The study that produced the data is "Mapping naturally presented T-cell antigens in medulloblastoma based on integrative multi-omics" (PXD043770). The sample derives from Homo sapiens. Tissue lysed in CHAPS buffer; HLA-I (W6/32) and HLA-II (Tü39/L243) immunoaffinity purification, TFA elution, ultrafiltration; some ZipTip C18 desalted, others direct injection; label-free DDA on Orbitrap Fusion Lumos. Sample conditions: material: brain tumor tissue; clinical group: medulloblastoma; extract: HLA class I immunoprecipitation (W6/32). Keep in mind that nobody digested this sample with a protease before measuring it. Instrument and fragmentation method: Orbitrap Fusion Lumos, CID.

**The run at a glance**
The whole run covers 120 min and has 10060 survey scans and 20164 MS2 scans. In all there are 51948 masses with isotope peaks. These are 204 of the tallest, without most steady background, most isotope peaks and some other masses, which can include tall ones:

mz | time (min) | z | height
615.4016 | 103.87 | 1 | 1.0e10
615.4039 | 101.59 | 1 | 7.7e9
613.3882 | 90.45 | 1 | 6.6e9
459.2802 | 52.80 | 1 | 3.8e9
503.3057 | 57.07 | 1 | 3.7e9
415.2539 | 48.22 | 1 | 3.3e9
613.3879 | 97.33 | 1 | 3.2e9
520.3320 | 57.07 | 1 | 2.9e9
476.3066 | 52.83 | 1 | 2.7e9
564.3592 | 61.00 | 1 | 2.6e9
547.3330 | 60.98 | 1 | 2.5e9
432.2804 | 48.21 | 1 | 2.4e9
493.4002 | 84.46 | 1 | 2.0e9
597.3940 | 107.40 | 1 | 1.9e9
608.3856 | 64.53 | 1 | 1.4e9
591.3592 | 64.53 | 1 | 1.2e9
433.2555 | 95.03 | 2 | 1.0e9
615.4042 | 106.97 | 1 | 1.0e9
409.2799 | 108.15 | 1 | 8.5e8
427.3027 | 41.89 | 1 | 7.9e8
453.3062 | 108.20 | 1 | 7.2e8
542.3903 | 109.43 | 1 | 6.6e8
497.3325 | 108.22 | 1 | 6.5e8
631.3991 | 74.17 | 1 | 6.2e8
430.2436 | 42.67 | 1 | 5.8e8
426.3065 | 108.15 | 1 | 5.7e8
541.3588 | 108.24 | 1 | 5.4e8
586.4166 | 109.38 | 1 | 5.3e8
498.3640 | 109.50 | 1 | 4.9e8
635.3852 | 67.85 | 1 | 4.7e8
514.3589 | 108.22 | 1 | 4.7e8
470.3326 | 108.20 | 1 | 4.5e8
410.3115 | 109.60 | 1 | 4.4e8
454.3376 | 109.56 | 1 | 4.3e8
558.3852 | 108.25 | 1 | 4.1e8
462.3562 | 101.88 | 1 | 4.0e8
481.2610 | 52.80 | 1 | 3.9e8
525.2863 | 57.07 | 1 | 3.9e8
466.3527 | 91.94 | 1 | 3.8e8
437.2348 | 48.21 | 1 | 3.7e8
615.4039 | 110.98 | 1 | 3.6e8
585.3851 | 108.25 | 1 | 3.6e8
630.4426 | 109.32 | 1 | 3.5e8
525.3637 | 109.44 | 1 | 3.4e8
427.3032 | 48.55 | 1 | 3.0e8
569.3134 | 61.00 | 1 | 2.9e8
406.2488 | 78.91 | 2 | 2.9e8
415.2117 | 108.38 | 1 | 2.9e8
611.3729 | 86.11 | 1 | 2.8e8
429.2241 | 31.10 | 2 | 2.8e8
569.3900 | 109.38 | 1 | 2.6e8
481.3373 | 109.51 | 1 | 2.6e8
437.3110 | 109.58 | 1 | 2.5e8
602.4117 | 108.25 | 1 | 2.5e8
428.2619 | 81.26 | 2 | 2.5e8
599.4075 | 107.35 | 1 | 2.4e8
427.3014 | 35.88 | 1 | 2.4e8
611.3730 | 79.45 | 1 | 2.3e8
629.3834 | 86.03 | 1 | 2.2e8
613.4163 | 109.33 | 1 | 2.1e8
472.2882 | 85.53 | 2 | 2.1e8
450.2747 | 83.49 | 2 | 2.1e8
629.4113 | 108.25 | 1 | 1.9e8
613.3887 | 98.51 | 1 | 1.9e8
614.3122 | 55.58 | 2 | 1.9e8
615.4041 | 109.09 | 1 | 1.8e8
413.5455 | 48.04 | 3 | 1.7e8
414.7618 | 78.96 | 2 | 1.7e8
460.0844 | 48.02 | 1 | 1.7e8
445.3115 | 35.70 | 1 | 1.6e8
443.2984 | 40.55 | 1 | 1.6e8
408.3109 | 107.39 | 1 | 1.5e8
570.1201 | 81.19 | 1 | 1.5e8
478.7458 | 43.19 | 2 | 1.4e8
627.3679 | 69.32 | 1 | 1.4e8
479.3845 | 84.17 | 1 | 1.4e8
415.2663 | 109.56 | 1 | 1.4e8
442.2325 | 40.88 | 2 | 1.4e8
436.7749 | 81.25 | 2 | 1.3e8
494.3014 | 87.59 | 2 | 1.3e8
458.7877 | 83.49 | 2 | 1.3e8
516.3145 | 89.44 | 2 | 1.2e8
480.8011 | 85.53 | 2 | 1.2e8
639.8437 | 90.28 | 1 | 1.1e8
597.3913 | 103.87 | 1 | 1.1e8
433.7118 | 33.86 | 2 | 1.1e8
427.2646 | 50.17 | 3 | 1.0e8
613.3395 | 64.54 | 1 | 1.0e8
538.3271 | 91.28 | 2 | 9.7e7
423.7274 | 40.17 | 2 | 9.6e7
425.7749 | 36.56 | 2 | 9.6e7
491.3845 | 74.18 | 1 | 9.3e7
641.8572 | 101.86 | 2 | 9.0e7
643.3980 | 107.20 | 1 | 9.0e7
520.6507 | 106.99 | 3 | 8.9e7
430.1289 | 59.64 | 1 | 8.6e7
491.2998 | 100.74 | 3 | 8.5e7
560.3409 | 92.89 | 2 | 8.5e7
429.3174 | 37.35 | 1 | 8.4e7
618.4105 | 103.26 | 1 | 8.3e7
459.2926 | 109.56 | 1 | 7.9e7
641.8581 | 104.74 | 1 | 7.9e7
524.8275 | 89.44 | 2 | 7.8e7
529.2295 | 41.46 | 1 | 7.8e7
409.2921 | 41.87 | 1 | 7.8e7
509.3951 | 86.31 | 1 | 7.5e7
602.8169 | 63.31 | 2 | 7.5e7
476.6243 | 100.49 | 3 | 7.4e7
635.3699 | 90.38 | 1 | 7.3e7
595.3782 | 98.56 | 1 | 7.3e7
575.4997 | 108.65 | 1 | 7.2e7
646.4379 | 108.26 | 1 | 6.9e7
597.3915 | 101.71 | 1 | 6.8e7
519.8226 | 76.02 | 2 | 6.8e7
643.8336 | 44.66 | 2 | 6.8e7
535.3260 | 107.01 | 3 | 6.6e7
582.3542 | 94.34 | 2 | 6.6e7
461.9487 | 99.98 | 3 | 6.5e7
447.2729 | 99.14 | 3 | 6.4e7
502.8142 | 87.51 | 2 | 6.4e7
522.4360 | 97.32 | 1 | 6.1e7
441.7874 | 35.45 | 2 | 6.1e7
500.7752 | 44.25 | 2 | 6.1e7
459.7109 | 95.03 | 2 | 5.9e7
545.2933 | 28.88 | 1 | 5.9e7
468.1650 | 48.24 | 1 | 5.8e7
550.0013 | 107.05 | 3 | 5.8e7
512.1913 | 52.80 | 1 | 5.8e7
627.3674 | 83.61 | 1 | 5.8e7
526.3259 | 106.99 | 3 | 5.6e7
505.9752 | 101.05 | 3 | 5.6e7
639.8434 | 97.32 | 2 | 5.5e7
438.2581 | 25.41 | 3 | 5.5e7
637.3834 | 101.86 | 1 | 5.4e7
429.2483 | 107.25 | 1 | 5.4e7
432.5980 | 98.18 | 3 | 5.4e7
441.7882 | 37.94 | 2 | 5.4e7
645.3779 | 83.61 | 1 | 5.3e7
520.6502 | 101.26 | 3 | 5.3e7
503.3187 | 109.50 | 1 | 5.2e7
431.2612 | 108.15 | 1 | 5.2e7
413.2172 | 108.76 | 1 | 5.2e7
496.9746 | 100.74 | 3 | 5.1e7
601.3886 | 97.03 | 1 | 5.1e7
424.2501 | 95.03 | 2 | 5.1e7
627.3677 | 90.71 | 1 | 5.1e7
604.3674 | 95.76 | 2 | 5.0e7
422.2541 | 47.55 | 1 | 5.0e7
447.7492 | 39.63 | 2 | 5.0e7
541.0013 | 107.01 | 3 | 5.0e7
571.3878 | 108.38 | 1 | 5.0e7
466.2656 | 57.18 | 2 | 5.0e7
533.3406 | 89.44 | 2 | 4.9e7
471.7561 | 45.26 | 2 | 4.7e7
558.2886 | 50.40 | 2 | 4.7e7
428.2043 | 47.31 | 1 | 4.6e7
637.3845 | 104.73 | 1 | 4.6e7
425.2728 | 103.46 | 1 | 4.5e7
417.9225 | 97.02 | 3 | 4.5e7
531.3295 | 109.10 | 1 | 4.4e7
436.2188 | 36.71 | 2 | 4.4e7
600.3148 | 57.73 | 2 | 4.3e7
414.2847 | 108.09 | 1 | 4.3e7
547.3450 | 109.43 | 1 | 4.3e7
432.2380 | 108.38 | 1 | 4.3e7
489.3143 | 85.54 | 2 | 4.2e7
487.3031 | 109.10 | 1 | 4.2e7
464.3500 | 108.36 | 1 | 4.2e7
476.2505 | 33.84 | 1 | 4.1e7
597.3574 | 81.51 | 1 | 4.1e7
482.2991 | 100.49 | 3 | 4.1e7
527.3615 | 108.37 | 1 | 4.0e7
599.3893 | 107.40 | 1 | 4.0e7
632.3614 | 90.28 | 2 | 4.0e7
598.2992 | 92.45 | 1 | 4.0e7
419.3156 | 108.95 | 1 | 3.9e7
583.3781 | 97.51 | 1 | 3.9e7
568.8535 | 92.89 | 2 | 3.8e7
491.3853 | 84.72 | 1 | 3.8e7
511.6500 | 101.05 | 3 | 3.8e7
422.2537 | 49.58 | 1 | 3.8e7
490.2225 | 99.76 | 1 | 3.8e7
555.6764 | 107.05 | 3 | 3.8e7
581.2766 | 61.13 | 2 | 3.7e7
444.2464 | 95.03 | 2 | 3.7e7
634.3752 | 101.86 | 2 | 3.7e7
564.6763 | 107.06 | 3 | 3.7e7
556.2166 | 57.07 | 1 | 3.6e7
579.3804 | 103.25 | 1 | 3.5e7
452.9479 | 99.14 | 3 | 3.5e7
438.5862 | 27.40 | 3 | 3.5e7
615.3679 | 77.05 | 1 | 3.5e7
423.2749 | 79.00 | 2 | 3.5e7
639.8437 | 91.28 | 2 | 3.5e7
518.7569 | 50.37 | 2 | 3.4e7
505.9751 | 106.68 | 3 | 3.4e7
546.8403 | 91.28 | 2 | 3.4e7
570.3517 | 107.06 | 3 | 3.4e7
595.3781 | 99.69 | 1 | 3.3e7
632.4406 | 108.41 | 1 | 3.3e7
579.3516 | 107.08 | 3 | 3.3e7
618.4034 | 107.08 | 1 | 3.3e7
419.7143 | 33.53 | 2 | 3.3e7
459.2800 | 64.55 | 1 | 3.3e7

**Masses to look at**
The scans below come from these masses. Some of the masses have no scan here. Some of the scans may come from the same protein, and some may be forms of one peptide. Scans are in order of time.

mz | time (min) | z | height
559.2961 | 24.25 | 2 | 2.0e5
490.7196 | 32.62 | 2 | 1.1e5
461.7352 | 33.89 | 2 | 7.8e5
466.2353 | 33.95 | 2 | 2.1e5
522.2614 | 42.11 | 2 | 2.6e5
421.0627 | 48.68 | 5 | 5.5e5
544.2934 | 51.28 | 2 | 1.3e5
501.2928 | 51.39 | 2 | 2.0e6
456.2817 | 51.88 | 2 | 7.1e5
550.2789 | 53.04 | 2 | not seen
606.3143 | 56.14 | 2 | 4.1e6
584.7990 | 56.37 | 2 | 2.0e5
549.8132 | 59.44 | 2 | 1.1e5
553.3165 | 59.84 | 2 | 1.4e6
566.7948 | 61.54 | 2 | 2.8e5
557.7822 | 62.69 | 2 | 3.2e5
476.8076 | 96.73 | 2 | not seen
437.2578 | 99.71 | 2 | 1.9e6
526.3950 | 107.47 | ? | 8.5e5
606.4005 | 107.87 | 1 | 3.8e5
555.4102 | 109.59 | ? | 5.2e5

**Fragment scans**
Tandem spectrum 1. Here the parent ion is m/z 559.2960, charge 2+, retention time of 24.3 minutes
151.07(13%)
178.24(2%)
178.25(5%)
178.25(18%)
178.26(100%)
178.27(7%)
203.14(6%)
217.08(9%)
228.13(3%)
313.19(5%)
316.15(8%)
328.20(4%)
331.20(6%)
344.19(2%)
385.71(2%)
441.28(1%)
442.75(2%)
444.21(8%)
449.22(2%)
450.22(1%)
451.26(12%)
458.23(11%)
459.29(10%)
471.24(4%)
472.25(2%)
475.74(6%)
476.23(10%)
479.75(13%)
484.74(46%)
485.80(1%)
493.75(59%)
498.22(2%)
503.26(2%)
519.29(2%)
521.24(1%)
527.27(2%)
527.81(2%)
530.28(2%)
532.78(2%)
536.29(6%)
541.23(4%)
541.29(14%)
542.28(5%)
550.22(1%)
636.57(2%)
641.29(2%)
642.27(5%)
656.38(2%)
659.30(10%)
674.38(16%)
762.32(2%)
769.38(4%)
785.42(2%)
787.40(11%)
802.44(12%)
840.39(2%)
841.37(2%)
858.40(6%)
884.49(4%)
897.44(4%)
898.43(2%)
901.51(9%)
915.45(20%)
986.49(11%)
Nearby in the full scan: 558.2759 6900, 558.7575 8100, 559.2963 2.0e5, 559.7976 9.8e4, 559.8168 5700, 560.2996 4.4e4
Peak identities: 203.14 [y2 +AL], 331.20 [y3 +Q], 459.29 [y4 +K], 674.38 [y6 +NT], 802.44 [y7 +Q], 901.51 [y8 +V], 451.26 [y8(2+)], 217.08 [b2 +SE], 316.15 [b3 +V], 444.21 [b4 +Q], 659.30 [b6 +NT], 787.40 [b7 +K], 915.45 [b8 +Q], 458.23 [b8(2+)], 986.49 [b9 +A], 493.75 [b9(2+)], 313.19 [y3-H2O], 441.28 [y4-H2O], 656.38 [y6-H2O], 785.42 [y7-NH3], 884.49 [y8-NH3], 442.75 [y8-NH3(2+)], 641.29 [b6-H2O], 642.27 [b6-NH3], 769.38 [b7-H2O], 897.44 [b8-H2O], 898.43 [b8-NH3], 449.22 [b8-H2O(2+)], 484.74 [b9-H2O(2+)], 228.13 [int. VQ], 328.20 [int. KQA], 344.19 [int. NTK], 472.25 [int. QNTK]
Top hit: SEVQNTKQAL, very high, 99%
From: Uveal autoantigen with coiled-coil domains and ankyrin repeats (UACA, Q9BZF9)

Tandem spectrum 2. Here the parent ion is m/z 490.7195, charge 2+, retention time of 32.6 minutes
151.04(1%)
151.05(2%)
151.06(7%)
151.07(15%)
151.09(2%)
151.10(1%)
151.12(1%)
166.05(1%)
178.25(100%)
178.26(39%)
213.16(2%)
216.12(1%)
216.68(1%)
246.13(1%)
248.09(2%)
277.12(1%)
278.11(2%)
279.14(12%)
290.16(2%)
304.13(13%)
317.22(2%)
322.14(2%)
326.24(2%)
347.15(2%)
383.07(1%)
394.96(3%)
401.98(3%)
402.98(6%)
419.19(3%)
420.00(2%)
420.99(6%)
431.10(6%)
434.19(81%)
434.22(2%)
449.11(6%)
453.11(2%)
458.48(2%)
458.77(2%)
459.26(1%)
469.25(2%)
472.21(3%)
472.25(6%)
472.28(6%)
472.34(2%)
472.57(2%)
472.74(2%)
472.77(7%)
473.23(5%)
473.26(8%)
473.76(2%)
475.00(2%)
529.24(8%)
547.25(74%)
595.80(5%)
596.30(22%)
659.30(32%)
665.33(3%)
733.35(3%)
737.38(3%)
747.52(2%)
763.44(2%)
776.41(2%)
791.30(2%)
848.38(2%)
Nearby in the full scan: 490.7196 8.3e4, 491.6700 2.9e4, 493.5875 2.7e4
Peak identities: 248.09 [y2 +DN], 347.15 [y3 +V], 434.19 [y4 +S], 659.30 [y7 +PGA], 322.14 [b3 +ASY], 419.19 [b4 +P], 547.25 [b6 +GA], 733.35 [b8 +SV], 848.38 [b9 +D], 304.13 [b3-H2O], 529.24 [b6-H2O]
Top hit: ASYPGASVDN, very high, 99%
From: Putative synaptogyrin-2 like protein (A8MWL6) (or a close relative)

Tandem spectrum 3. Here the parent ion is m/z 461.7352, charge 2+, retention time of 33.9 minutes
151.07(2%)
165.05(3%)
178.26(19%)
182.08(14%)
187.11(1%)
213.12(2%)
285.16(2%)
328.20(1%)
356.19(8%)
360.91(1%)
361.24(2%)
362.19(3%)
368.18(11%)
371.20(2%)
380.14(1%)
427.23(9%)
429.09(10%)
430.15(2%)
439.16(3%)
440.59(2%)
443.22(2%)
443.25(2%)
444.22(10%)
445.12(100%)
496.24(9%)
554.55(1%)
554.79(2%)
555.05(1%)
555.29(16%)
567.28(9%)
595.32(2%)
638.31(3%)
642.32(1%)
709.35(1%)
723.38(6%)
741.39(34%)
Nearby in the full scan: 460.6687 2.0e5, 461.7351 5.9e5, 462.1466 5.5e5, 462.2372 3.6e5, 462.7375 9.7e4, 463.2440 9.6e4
Peak identities: 182.08 [y1 +Y], 368.18 [y3 +SV], 496.24 [y4 +Q], 567.28 [y5 +A], 638.31 [y6 +A], 709.35 [y7 +A], 285.16 [b4], 356.19 [b5 +A], 427.23 [b6 +A], 555.29 [b7 +Q], 642.32 [b8 +S], 741.39 [b9 +V], 723.38 [b9-H2O], 328.20 [a5], 187.11 [int. SV]
Top hit: AAAAAAQSVY, very high, 99%
From: Glutathione peroxidase 1 (GPX1, P07203)

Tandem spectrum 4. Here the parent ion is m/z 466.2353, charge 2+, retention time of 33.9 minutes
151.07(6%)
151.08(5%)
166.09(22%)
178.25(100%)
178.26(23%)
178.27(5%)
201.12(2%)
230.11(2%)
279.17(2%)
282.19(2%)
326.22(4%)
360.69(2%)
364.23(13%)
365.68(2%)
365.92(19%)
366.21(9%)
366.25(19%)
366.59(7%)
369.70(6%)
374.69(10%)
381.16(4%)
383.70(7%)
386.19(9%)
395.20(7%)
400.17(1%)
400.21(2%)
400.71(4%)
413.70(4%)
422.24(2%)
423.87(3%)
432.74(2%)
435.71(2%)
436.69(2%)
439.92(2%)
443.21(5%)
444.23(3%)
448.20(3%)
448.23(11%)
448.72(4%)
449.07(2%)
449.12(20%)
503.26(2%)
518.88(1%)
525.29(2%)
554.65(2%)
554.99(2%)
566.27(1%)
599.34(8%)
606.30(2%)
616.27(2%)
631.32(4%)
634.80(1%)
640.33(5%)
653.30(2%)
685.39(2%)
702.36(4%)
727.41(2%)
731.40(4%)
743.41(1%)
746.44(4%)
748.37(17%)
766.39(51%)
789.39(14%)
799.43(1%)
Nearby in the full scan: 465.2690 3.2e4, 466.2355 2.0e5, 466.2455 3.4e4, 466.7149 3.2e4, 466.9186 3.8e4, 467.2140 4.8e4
Peak identities: 166.09 [y1 +F], 279.17 [y2 +L], 366.21 [y3 +S], 503.26 [y4 +H], 631.32 [y5 +Q], 702.36 [y6 +A], 789.39 [y7 +S], 395.20 [y7(2+)], 230.11 [b3 +AAS], 566.27 [b6 +AQH], 653.30 [b7 +S], 766.39 [b8 +L], 383.70 [b8(2+)], 386.19 [y7-H2O(2+)], 748.37 [b8-H2O], 374.69 [b8-H2O(2+)]
Top hit: AASAQHSLF, very high, 99%
From: Zinc finger protein ZIC 1 (ZIC1, Q15915)

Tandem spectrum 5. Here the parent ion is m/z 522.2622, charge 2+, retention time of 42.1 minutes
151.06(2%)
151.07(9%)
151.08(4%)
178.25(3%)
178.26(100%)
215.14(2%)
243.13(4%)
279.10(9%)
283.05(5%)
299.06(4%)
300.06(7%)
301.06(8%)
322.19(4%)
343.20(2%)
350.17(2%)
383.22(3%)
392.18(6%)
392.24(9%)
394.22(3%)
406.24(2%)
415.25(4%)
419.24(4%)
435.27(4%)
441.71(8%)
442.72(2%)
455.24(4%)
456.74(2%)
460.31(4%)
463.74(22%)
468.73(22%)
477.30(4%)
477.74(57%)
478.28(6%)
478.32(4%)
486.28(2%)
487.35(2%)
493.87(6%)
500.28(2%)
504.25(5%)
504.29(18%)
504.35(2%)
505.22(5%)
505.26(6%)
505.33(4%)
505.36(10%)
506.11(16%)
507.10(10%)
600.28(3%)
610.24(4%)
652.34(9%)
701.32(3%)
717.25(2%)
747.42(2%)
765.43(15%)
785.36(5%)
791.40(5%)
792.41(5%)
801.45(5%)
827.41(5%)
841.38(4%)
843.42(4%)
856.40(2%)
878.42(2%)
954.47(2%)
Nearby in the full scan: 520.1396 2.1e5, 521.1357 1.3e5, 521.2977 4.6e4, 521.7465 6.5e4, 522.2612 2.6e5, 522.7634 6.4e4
Peak identities: 343.20 [y4], 652.34 [y7 +AHT], 765.43 [y8 +I], 383.22 [y8(2+)], 279.10 [b2 +YD], 392.18 [b3 +I], 600.28 [b5 +AH], 701.32 [b6 +T], 954.47 [b9 +PGV], 477.74 [b9(2+)], 747.42 [y8-H2O], 468.73 [b9-H2O(2+)], 322.19 [int. IAH]
Top hit: YDIAHTPGVA, very high, 99%
From: Malate dehydrogenase, mitochondrial (MDH2, P40926)

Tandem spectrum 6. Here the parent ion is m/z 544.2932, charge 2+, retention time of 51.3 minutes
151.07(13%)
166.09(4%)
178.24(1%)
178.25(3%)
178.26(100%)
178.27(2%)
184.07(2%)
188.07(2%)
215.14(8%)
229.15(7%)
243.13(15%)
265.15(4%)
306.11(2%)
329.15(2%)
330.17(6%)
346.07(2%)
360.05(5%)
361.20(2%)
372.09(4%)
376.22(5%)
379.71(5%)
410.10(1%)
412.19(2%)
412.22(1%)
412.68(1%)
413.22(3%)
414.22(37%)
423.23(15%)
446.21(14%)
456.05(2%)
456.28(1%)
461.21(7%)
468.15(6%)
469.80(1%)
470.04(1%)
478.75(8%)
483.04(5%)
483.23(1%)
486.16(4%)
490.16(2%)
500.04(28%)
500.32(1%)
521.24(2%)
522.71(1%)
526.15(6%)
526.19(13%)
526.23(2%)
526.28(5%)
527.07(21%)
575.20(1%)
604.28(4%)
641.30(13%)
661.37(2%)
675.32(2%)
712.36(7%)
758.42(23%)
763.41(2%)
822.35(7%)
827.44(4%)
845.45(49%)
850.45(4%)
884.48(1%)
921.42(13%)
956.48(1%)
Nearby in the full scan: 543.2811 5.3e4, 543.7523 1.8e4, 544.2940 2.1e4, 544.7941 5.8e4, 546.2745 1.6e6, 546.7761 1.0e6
Peak identities: 376.22 [y3 +PFL], 661.37 [y5 +ER], 758.42 [y6 +P], 379.71 [y6(2+)], 845.45 [y7 +S], 423.23 [y7(2+)], 243.13 [b2 +LE], 330.17 [b3 +S], 712.36 [b6 +PER], 956.48 [b8 +PF], 478.75 [b8(2+)], 827.44 [y7-H2O], 414.22 [y7-H2O(2+)], 215.14 [a2]
Top hit: LESPERPFL, very high, 99%
From: Phosphoglycerate kinase 1 (PGK1, P00558)

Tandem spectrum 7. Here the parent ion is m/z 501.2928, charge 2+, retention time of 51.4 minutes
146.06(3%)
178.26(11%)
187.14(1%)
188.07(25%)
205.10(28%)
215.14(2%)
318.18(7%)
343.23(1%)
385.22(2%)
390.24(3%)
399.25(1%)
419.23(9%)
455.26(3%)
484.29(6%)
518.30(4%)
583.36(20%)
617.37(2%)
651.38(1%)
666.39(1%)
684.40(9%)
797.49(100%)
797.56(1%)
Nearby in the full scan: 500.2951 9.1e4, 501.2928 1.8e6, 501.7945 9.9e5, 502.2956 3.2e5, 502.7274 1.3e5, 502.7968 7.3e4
Peak identities: 205.10 [y1 +W], 318.18 [y2 +I], 419.23 [y3 +T], 518.30 [y4 +V], 617.37 [y5 +V], 385.22 [b4], 484.29 [b5 +V], 583.36 [b6 +V], 684.40 [b7 +T], 797.49 [b8 +I], 399.25 [b8(2+)], 666.39 [b7-H2O], 390.24 [b8-H2O(2+)], 187.14 [int. TI-CO], 215.14 [int. TI]
Top hit: KAGQVVTIW, very high, 99%
From: Prelamin-A/C (LMNA, P02545)

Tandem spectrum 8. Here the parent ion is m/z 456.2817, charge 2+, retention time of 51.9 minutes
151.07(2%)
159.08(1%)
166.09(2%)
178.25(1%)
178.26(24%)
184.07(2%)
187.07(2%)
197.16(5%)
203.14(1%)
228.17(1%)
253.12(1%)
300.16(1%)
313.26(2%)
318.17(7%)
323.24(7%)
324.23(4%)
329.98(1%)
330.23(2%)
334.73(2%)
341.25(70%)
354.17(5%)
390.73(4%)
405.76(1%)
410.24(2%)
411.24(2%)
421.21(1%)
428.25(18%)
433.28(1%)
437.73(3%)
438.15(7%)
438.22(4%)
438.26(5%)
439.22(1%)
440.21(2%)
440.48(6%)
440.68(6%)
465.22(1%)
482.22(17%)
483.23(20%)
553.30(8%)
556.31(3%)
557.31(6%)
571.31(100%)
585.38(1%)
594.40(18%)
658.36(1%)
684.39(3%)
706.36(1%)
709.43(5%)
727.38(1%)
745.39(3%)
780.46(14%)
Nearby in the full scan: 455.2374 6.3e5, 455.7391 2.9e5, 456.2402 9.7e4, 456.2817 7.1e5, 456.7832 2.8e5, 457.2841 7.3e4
Peak identities: 203.14 [y2 +AL], 318.17 [y3 +D], 571.31 [y6 +PGV], 684.39 [y7 +L], 228.17 [b2 +KV], 341.25 [b3 +L], 594.40 [b6 +PGV], 709.43 [b7 +D], 780.46 [b8 +A], 390.73 [b8(2+)], 300.16 [y3-H2O], 553.30 [y6-H2O], 323.24 [b3-H2O], 324.23 [b3-NH3], 313.26 [a3], 159.08 [int. DA-CO], 187.07 [int. DA], 440.21 [int. PGVDA]
Top hit: KVLPGVDAL, very high, 99%
From: Phosphoglycerate kinase 1 (PGK1, P00558)
Likely interfering peptide: VSAGIQTSF, 2+, precursor 455.24. Ions: 166.09 [y1], 253.12 [y2], 354.17 [y3], 428.25 [b5], 482.22 [y4], 556.31 [b6]

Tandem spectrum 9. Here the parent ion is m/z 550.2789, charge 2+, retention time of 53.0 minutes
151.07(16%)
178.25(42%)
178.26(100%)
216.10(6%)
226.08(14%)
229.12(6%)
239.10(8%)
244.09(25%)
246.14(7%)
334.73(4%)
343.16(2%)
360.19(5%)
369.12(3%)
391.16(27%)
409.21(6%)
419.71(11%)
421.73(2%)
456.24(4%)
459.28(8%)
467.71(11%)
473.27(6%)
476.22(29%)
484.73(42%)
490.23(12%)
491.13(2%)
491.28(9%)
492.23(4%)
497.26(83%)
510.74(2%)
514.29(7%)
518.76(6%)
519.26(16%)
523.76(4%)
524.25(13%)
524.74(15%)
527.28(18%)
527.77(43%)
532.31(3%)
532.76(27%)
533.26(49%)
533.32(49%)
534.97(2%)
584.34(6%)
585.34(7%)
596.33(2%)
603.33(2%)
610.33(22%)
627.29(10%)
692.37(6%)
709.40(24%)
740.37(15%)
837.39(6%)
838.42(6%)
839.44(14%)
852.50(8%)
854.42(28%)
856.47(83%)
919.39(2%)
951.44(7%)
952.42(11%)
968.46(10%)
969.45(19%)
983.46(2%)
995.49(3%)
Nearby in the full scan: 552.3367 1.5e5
Peak identities: 246.14 [y2 +NL], 360.19 [y3 +N], 473.27 [y4 +I], 610.33 [y5 +H], 709.40 [y6 +V], 856.47 [y7 +F], 244.09 [b2 +NE], 391.16 [b3 +F], 490.23 [b4 +V], 627.29 [b5 +H], 740.37 [b6 +I], 854.42 [b7 +N], 968.46 [b8 +N], 484.73 [b8(2+)], 229.12 [y2-NH3], 343.16 [y3-NH3], 456.24 [y4-NH3], 692.37 [y6-NH3], 839.44 [y7-NH3], 226.08 [b2-H2O], 837.39 [b7-NH3], 951.44 [b8-NH3], 476.22 [b8-NH3(2+)], 216.10 [a2]
Top hit: NEFVHINNL, very high, 99%
From: Serine/threonine-protein phosphatase 6 catalytic subunit (PPP6C, O00743)

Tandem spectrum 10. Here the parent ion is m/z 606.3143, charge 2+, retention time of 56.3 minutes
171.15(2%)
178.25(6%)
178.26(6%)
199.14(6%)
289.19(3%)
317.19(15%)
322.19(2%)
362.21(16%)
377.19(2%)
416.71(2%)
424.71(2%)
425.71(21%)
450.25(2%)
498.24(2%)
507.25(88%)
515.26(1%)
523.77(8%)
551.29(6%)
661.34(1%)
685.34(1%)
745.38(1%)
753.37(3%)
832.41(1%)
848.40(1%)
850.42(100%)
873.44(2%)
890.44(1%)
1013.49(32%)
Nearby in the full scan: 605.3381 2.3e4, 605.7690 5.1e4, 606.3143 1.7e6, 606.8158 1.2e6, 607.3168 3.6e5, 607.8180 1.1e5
Peak identities: 322.19 [y2 +RF], 450.25 [y3 +Q], 850.42 [y6 +DVW], 425.71 [y6(2+)], 362.21 [b3 +FTI], 890.44 [b7], 523.77 [b8(2+) +R], 832.41 [y6-H2O], 416.71 [y6-H2O(2+)], 515.26 [b8-NH3(2+)]
Top hit: FTIDVWQRF, high, 90%
From: Sodium/glucose cotransporter 4 (SLC5A9, Q2M3M2)

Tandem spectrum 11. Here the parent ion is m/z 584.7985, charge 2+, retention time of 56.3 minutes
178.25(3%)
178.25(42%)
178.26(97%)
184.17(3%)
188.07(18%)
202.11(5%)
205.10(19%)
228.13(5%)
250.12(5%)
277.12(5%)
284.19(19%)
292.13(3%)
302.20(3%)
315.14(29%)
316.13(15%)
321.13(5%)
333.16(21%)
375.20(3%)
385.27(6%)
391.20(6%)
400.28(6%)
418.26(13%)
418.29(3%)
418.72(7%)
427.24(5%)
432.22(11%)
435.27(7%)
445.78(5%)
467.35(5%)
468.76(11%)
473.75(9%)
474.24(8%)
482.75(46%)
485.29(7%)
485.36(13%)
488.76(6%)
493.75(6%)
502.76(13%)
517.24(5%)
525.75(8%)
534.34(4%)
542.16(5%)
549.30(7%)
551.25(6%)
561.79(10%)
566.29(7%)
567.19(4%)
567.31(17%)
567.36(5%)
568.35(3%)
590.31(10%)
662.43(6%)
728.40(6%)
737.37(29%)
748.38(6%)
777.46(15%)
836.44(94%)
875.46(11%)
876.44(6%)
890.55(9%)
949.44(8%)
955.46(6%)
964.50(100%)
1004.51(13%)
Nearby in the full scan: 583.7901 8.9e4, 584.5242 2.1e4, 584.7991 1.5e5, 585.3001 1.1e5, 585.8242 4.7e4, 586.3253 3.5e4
Peak identities: 205.10 [y1 +W], 333.16 [y2 +Q], 432.22 [y3 +V], 427.24 [b4], 590.31 [b5 +Y], 737.37 [b6 +F], 836.44 [b7 +V], 418.72 [b7(2+)], 964.50 [b8 +Q], 482.75 [b8(2+)], 315.14 [y2-H2O], 316.13 [y2-NH3], 473.75 [b8-H2O(2+)], 474.24 [b8-NH3(2+)], 228.13 [int. VQ], 292.13 [int. QY], 375.20 [int. FVQ]
Top hit: AARQYFVQW, very high, 99%
From: Deoxynucleoside triphosphate triphosphohydrolase SAMHD1 (SAMHD1, Q9Y3Z3)

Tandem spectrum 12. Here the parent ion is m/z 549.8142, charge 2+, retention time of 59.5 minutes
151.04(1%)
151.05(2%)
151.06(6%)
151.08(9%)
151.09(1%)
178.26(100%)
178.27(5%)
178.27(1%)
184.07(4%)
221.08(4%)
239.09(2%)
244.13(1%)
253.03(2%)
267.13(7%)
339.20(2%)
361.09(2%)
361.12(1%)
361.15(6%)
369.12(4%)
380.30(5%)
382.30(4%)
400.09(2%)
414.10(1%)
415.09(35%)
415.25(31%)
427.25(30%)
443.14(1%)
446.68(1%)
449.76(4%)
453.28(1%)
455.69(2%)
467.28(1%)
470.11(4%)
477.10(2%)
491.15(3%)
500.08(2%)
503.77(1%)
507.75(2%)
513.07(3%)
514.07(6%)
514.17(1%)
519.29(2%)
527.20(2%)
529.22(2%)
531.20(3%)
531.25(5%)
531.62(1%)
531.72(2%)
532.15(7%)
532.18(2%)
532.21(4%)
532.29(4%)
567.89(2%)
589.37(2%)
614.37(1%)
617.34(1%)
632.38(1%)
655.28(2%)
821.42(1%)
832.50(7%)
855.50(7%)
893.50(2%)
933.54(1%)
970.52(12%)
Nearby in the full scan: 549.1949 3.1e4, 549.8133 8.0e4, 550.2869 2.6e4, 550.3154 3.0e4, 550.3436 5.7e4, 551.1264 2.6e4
Peak identities: 267.13 [y2 +TF], 855.50 [y7], 970.52 [y8 +D], 244.13 [b2 +KD], 519.29 [b4 +FK], 632.38 [b5 +L], 832.50 [b7 +SI], 933.54 [b8 +T], 467.28 [b8(2+)], 614.37 [b5-H2O]
Top hit: KDFKLSITF, high, 90%
From: Coagulation factor XIII A chain (F13A1, P00488)

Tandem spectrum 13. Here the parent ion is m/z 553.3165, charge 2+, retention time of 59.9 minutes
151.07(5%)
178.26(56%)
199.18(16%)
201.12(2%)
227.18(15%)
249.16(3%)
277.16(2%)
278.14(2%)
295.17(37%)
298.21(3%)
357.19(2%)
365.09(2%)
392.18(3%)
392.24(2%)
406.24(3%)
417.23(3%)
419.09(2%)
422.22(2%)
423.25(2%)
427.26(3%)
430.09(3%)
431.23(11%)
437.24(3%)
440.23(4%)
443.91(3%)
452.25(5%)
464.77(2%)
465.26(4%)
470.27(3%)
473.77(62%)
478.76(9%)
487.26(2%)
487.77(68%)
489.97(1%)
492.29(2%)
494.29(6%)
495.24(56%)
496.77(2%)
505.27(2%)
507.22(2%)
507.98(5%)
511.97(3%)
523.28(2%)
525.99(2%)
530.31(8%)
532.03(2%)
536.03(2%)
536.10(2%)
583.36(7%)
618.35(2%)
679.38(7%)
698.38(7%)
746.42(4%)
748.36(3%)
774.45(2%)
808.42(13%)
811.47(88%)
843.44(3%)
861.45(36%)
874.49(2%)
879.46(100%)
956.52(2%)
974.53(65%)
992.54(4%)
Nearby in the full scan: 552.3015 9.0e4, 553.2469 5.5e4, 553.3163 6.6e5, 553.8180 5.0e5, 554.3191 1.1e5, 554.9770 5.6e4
Peak identities: 295.17 [y2 +YL], 523.28 [y4 +DL], 679.38 [y5 +R], 808.42 [y6 +E], 879.46 [y7 +A], 440.23 [y7(2+)], 992.54 [y8 +L], 496.77 [y8(2+)], 227.18 [b2 +LL], 298.21 [b3 +A], 427.26 [b4 +E], 583.36 [b5 +R], 698.38 [b6 +D], 811.47 [b7 +L], 406.24 [b7(2+)], 974.53 [b8 +Y], 487.77 [b8(2+)], 277.16 [y2-H2O], 505.27 [y4-H2O], 861.45 [y7-H2O], 431.23 [y7-H2O(2+)], 956.52 [b8-H2O], 478.76 [b8-H2O(2+)], 199.18 [a2], 357.19 [int. AER], 392.18 [int. DLY], 470.27 [int. LAER]
Top hit: LLAERDLYL, very high, 99%
From: Protein-glutamine gamma-glutamyltransferase 2 (TGM2, P21980)

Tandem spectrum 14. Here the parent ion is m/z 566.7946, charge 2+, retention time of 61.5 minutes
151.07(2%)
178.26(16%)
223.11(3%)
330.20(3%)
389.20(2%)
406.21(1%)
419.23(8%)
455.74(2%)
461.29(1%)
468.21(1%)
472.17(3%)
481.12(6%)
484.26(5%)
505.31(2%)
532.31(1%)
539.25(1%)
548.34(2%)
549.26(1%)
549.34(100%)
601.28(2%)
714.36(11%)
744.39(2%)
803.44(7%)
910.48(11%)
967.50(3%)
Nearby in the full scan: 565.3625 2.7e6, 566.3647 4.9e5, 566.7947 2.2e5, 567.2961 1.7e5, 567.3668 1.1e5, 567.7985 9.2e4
Peak identities: 223.11 [y2 +GF], 419.23 [y4 +PV], 532.31 [y5 +L], 744.39 [y7 +PD], 389.20 [b3 +MTR], 601.28 [b5 +PD], 714.36 [b6 +L], 406.21 [b7(2+) +P], 910.48 [b8 +V], 455.74 [b8(2+)], 967.50 [b9 +G], 484.26 [b9(2+)]
Top hit: MTRPDLPVGF, very high, 99%
From: Coagulation factor XIII A chain (F13A1, P00488)

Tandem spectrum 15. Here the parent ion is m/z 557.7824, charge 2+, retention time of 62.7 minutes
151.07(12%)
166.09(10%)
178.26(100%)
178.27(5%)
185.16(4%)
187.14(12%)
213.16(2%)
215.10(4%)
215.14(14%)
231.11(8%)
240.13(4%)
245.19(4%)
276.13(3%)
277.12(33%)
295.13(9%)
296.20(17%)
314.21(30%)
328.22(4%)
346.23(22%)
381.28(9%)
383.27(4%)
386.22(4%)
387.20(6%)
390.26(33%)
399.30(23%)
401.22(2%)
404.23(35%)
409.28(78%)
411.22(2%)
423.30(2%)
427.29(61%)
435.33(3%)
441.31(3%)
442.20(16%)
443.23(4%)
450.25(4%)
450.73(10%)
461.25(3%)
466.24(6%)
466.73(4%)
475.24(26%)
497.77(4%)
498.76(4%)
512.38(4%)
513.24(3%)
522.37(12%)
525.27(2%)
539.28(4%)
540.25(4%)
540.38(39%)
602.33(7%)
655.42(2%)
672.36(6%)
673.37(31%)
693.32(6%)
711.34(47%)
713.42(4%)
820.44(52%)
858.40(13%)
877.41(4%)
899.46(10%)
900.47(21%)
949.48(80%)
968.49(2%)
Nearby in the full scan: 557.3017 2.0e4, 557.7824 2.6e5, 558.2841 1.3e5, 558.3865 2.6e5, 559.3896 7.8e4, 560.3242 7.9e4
Peak identities: 166.09 [y1 +F], 295.13 [y2 +E], 442.20 [y3 +F], 513.24 [y4 +A], 711.34 [y6 +PT], 858.40 [y7 +F], 404.23 [b3 +KQF], 602.33 [b5 +PT], 673.37 [b6 +A], 820.44 [b7 +F], 949.48 [b8 +E], 475.24 [b8(2+)], 277.12 [y2-H2O], 693.32 [y6-H2O], 240.13 [b2-NH3], 386.22 [b3-H2O], 387.20 [b3-NH3], 466.24 [b8-H2O(2+)], 466.73 [b8-NH3(2+)]
Top hit: KQFPTAFEF, very high, 99%
From: Myotubularin (MTM1, Q13496)

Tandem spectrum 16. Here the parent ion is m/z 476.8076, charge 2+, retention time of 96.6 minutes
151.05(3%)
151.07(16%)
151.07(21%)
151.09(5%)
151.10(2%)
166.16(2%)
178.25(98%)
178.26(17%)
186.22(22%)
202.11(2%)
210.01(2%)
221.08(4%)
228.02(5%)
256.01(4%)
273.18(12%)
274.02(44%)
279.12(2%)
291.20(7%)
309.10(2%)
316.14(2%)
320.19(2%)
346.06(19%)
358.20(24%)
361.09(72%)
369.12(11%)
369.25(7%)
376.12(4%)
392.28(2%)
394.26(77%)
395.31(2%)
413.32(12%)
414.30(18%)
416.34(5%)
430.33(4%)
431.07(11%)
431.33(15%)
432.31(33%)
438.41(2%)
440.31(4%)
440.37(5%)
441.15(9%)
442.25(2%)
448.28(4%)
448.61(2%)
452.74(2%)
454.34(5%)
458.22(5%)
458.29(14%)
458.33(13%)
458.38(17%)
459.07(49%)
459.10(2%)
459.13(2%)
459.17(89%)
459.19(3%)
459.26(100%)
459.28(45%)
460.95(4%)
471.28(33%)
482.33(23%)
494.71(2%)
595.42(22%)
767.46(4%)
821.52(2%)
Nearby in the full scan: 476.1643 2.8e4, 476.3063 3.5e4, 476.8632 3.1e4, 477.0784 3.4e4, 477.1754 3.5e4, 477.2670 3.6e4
Peak identities: 358.20 [y3 +PEL], 471.28 [y4 +L], 369.25 [b4], 482.33 [b5 +L], 595.42 [b6 +L], 821.52 [b8 +PE], 454.34 [a5]
Top hit: ALLALLPEL, low, 60%; else none of these, low, 40%
From: Ribosome-binding protein 1 (RRBP1, Q9P2E9), if the peptide is right

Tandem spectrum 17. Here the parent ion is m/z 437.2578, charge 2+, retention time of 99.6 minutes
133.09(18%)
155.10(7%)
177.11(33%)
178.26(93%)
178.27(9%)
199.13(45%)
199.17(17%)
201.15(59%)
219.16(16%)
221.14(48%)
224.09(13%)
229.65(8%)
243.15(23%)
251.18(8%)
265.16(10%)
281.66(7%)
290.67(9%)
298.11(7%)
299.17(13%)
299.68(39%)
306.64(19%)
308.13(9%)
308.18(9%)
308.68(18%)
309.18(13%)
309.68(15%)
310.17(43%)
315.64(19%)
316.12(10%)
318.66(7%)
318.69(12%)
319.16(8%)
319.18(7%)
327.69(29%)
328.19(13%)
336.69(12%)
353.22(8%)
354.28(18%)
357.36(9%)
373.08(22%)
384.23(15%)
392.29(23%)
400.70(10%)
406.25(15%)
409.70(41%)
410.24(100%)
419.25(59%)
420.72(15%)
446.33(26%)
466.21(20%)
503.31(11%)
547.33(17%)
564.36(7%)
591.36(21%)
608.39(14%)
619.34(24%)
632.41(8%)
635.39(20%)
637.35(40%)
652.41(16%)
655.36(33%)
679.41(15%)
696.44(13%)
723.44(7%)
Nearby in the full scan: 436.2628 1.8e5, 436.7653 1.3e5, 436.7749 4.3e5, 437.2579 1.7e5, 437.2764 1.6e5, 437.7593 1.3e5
Peak identities: -
Top hit: unidentified

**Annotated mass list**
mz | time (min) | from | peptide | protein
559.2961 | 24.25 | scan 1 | SEVQNTKQAL | UACA
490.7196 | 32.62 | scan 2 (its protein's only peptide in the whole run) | ASYPGASVDN | Putative synaptogyrin-2 like protein (A8MWL6) (or a close relative) (rests on one peptide)
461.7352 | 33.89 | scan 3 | AAAAAAQSVY | GPX1
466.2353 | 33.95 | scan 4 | AASAQHSLF | ZIC1
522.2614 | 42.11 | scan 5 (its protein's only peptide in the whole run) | YDIAHTPGVA | MDH2 (rests on one peptide)
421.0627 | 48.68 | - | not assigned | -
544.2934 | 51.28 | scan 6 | LESPERPFL | PGK1
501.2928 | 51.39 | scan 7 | KAGQVVTIW | LMNA
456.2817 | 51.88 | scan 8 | KVLPGVDAL | PGK1
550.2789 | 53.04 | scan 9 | NEFVHINNL | PPP6C
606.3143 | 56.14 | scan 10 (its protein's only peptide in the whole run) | FTIDVWQRF | SLC5A9 (rests on one peptide)
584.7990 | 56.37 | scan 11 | AARQYFVQW | SAMHD1
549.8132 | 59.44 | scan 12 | KDFKLSITF | F13A1
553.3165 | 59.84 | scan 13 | LLAERDLYL | TGM2
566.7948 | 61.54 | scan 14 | MTRPDLPVGF | F13A1
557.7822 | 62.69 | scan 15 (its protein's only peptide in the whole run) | KQFPTAFEF | MTM1 (rests on one peptide)
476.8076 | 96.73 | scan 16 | ALLALLPEL (uncertain) | RRBP1, if the peptide is right
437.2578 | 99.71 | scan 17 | not assigned | -
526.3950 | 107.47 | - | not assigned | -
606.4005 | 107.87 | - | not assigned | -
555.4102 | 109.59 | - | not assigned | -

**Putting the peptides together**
- Scans 6 and 8: 2 peptides of Phosphoglycerate kinase 1 (PGK1, P00558). These scans cover residues 201-209 and 406-414 of its 417 residues.
- Scans 12 and 14: 2 peptides of Coagulation factor XIII A chain (F13A1, P00488). These scans cover residues 381-390 and 532-540 of its 732 residues.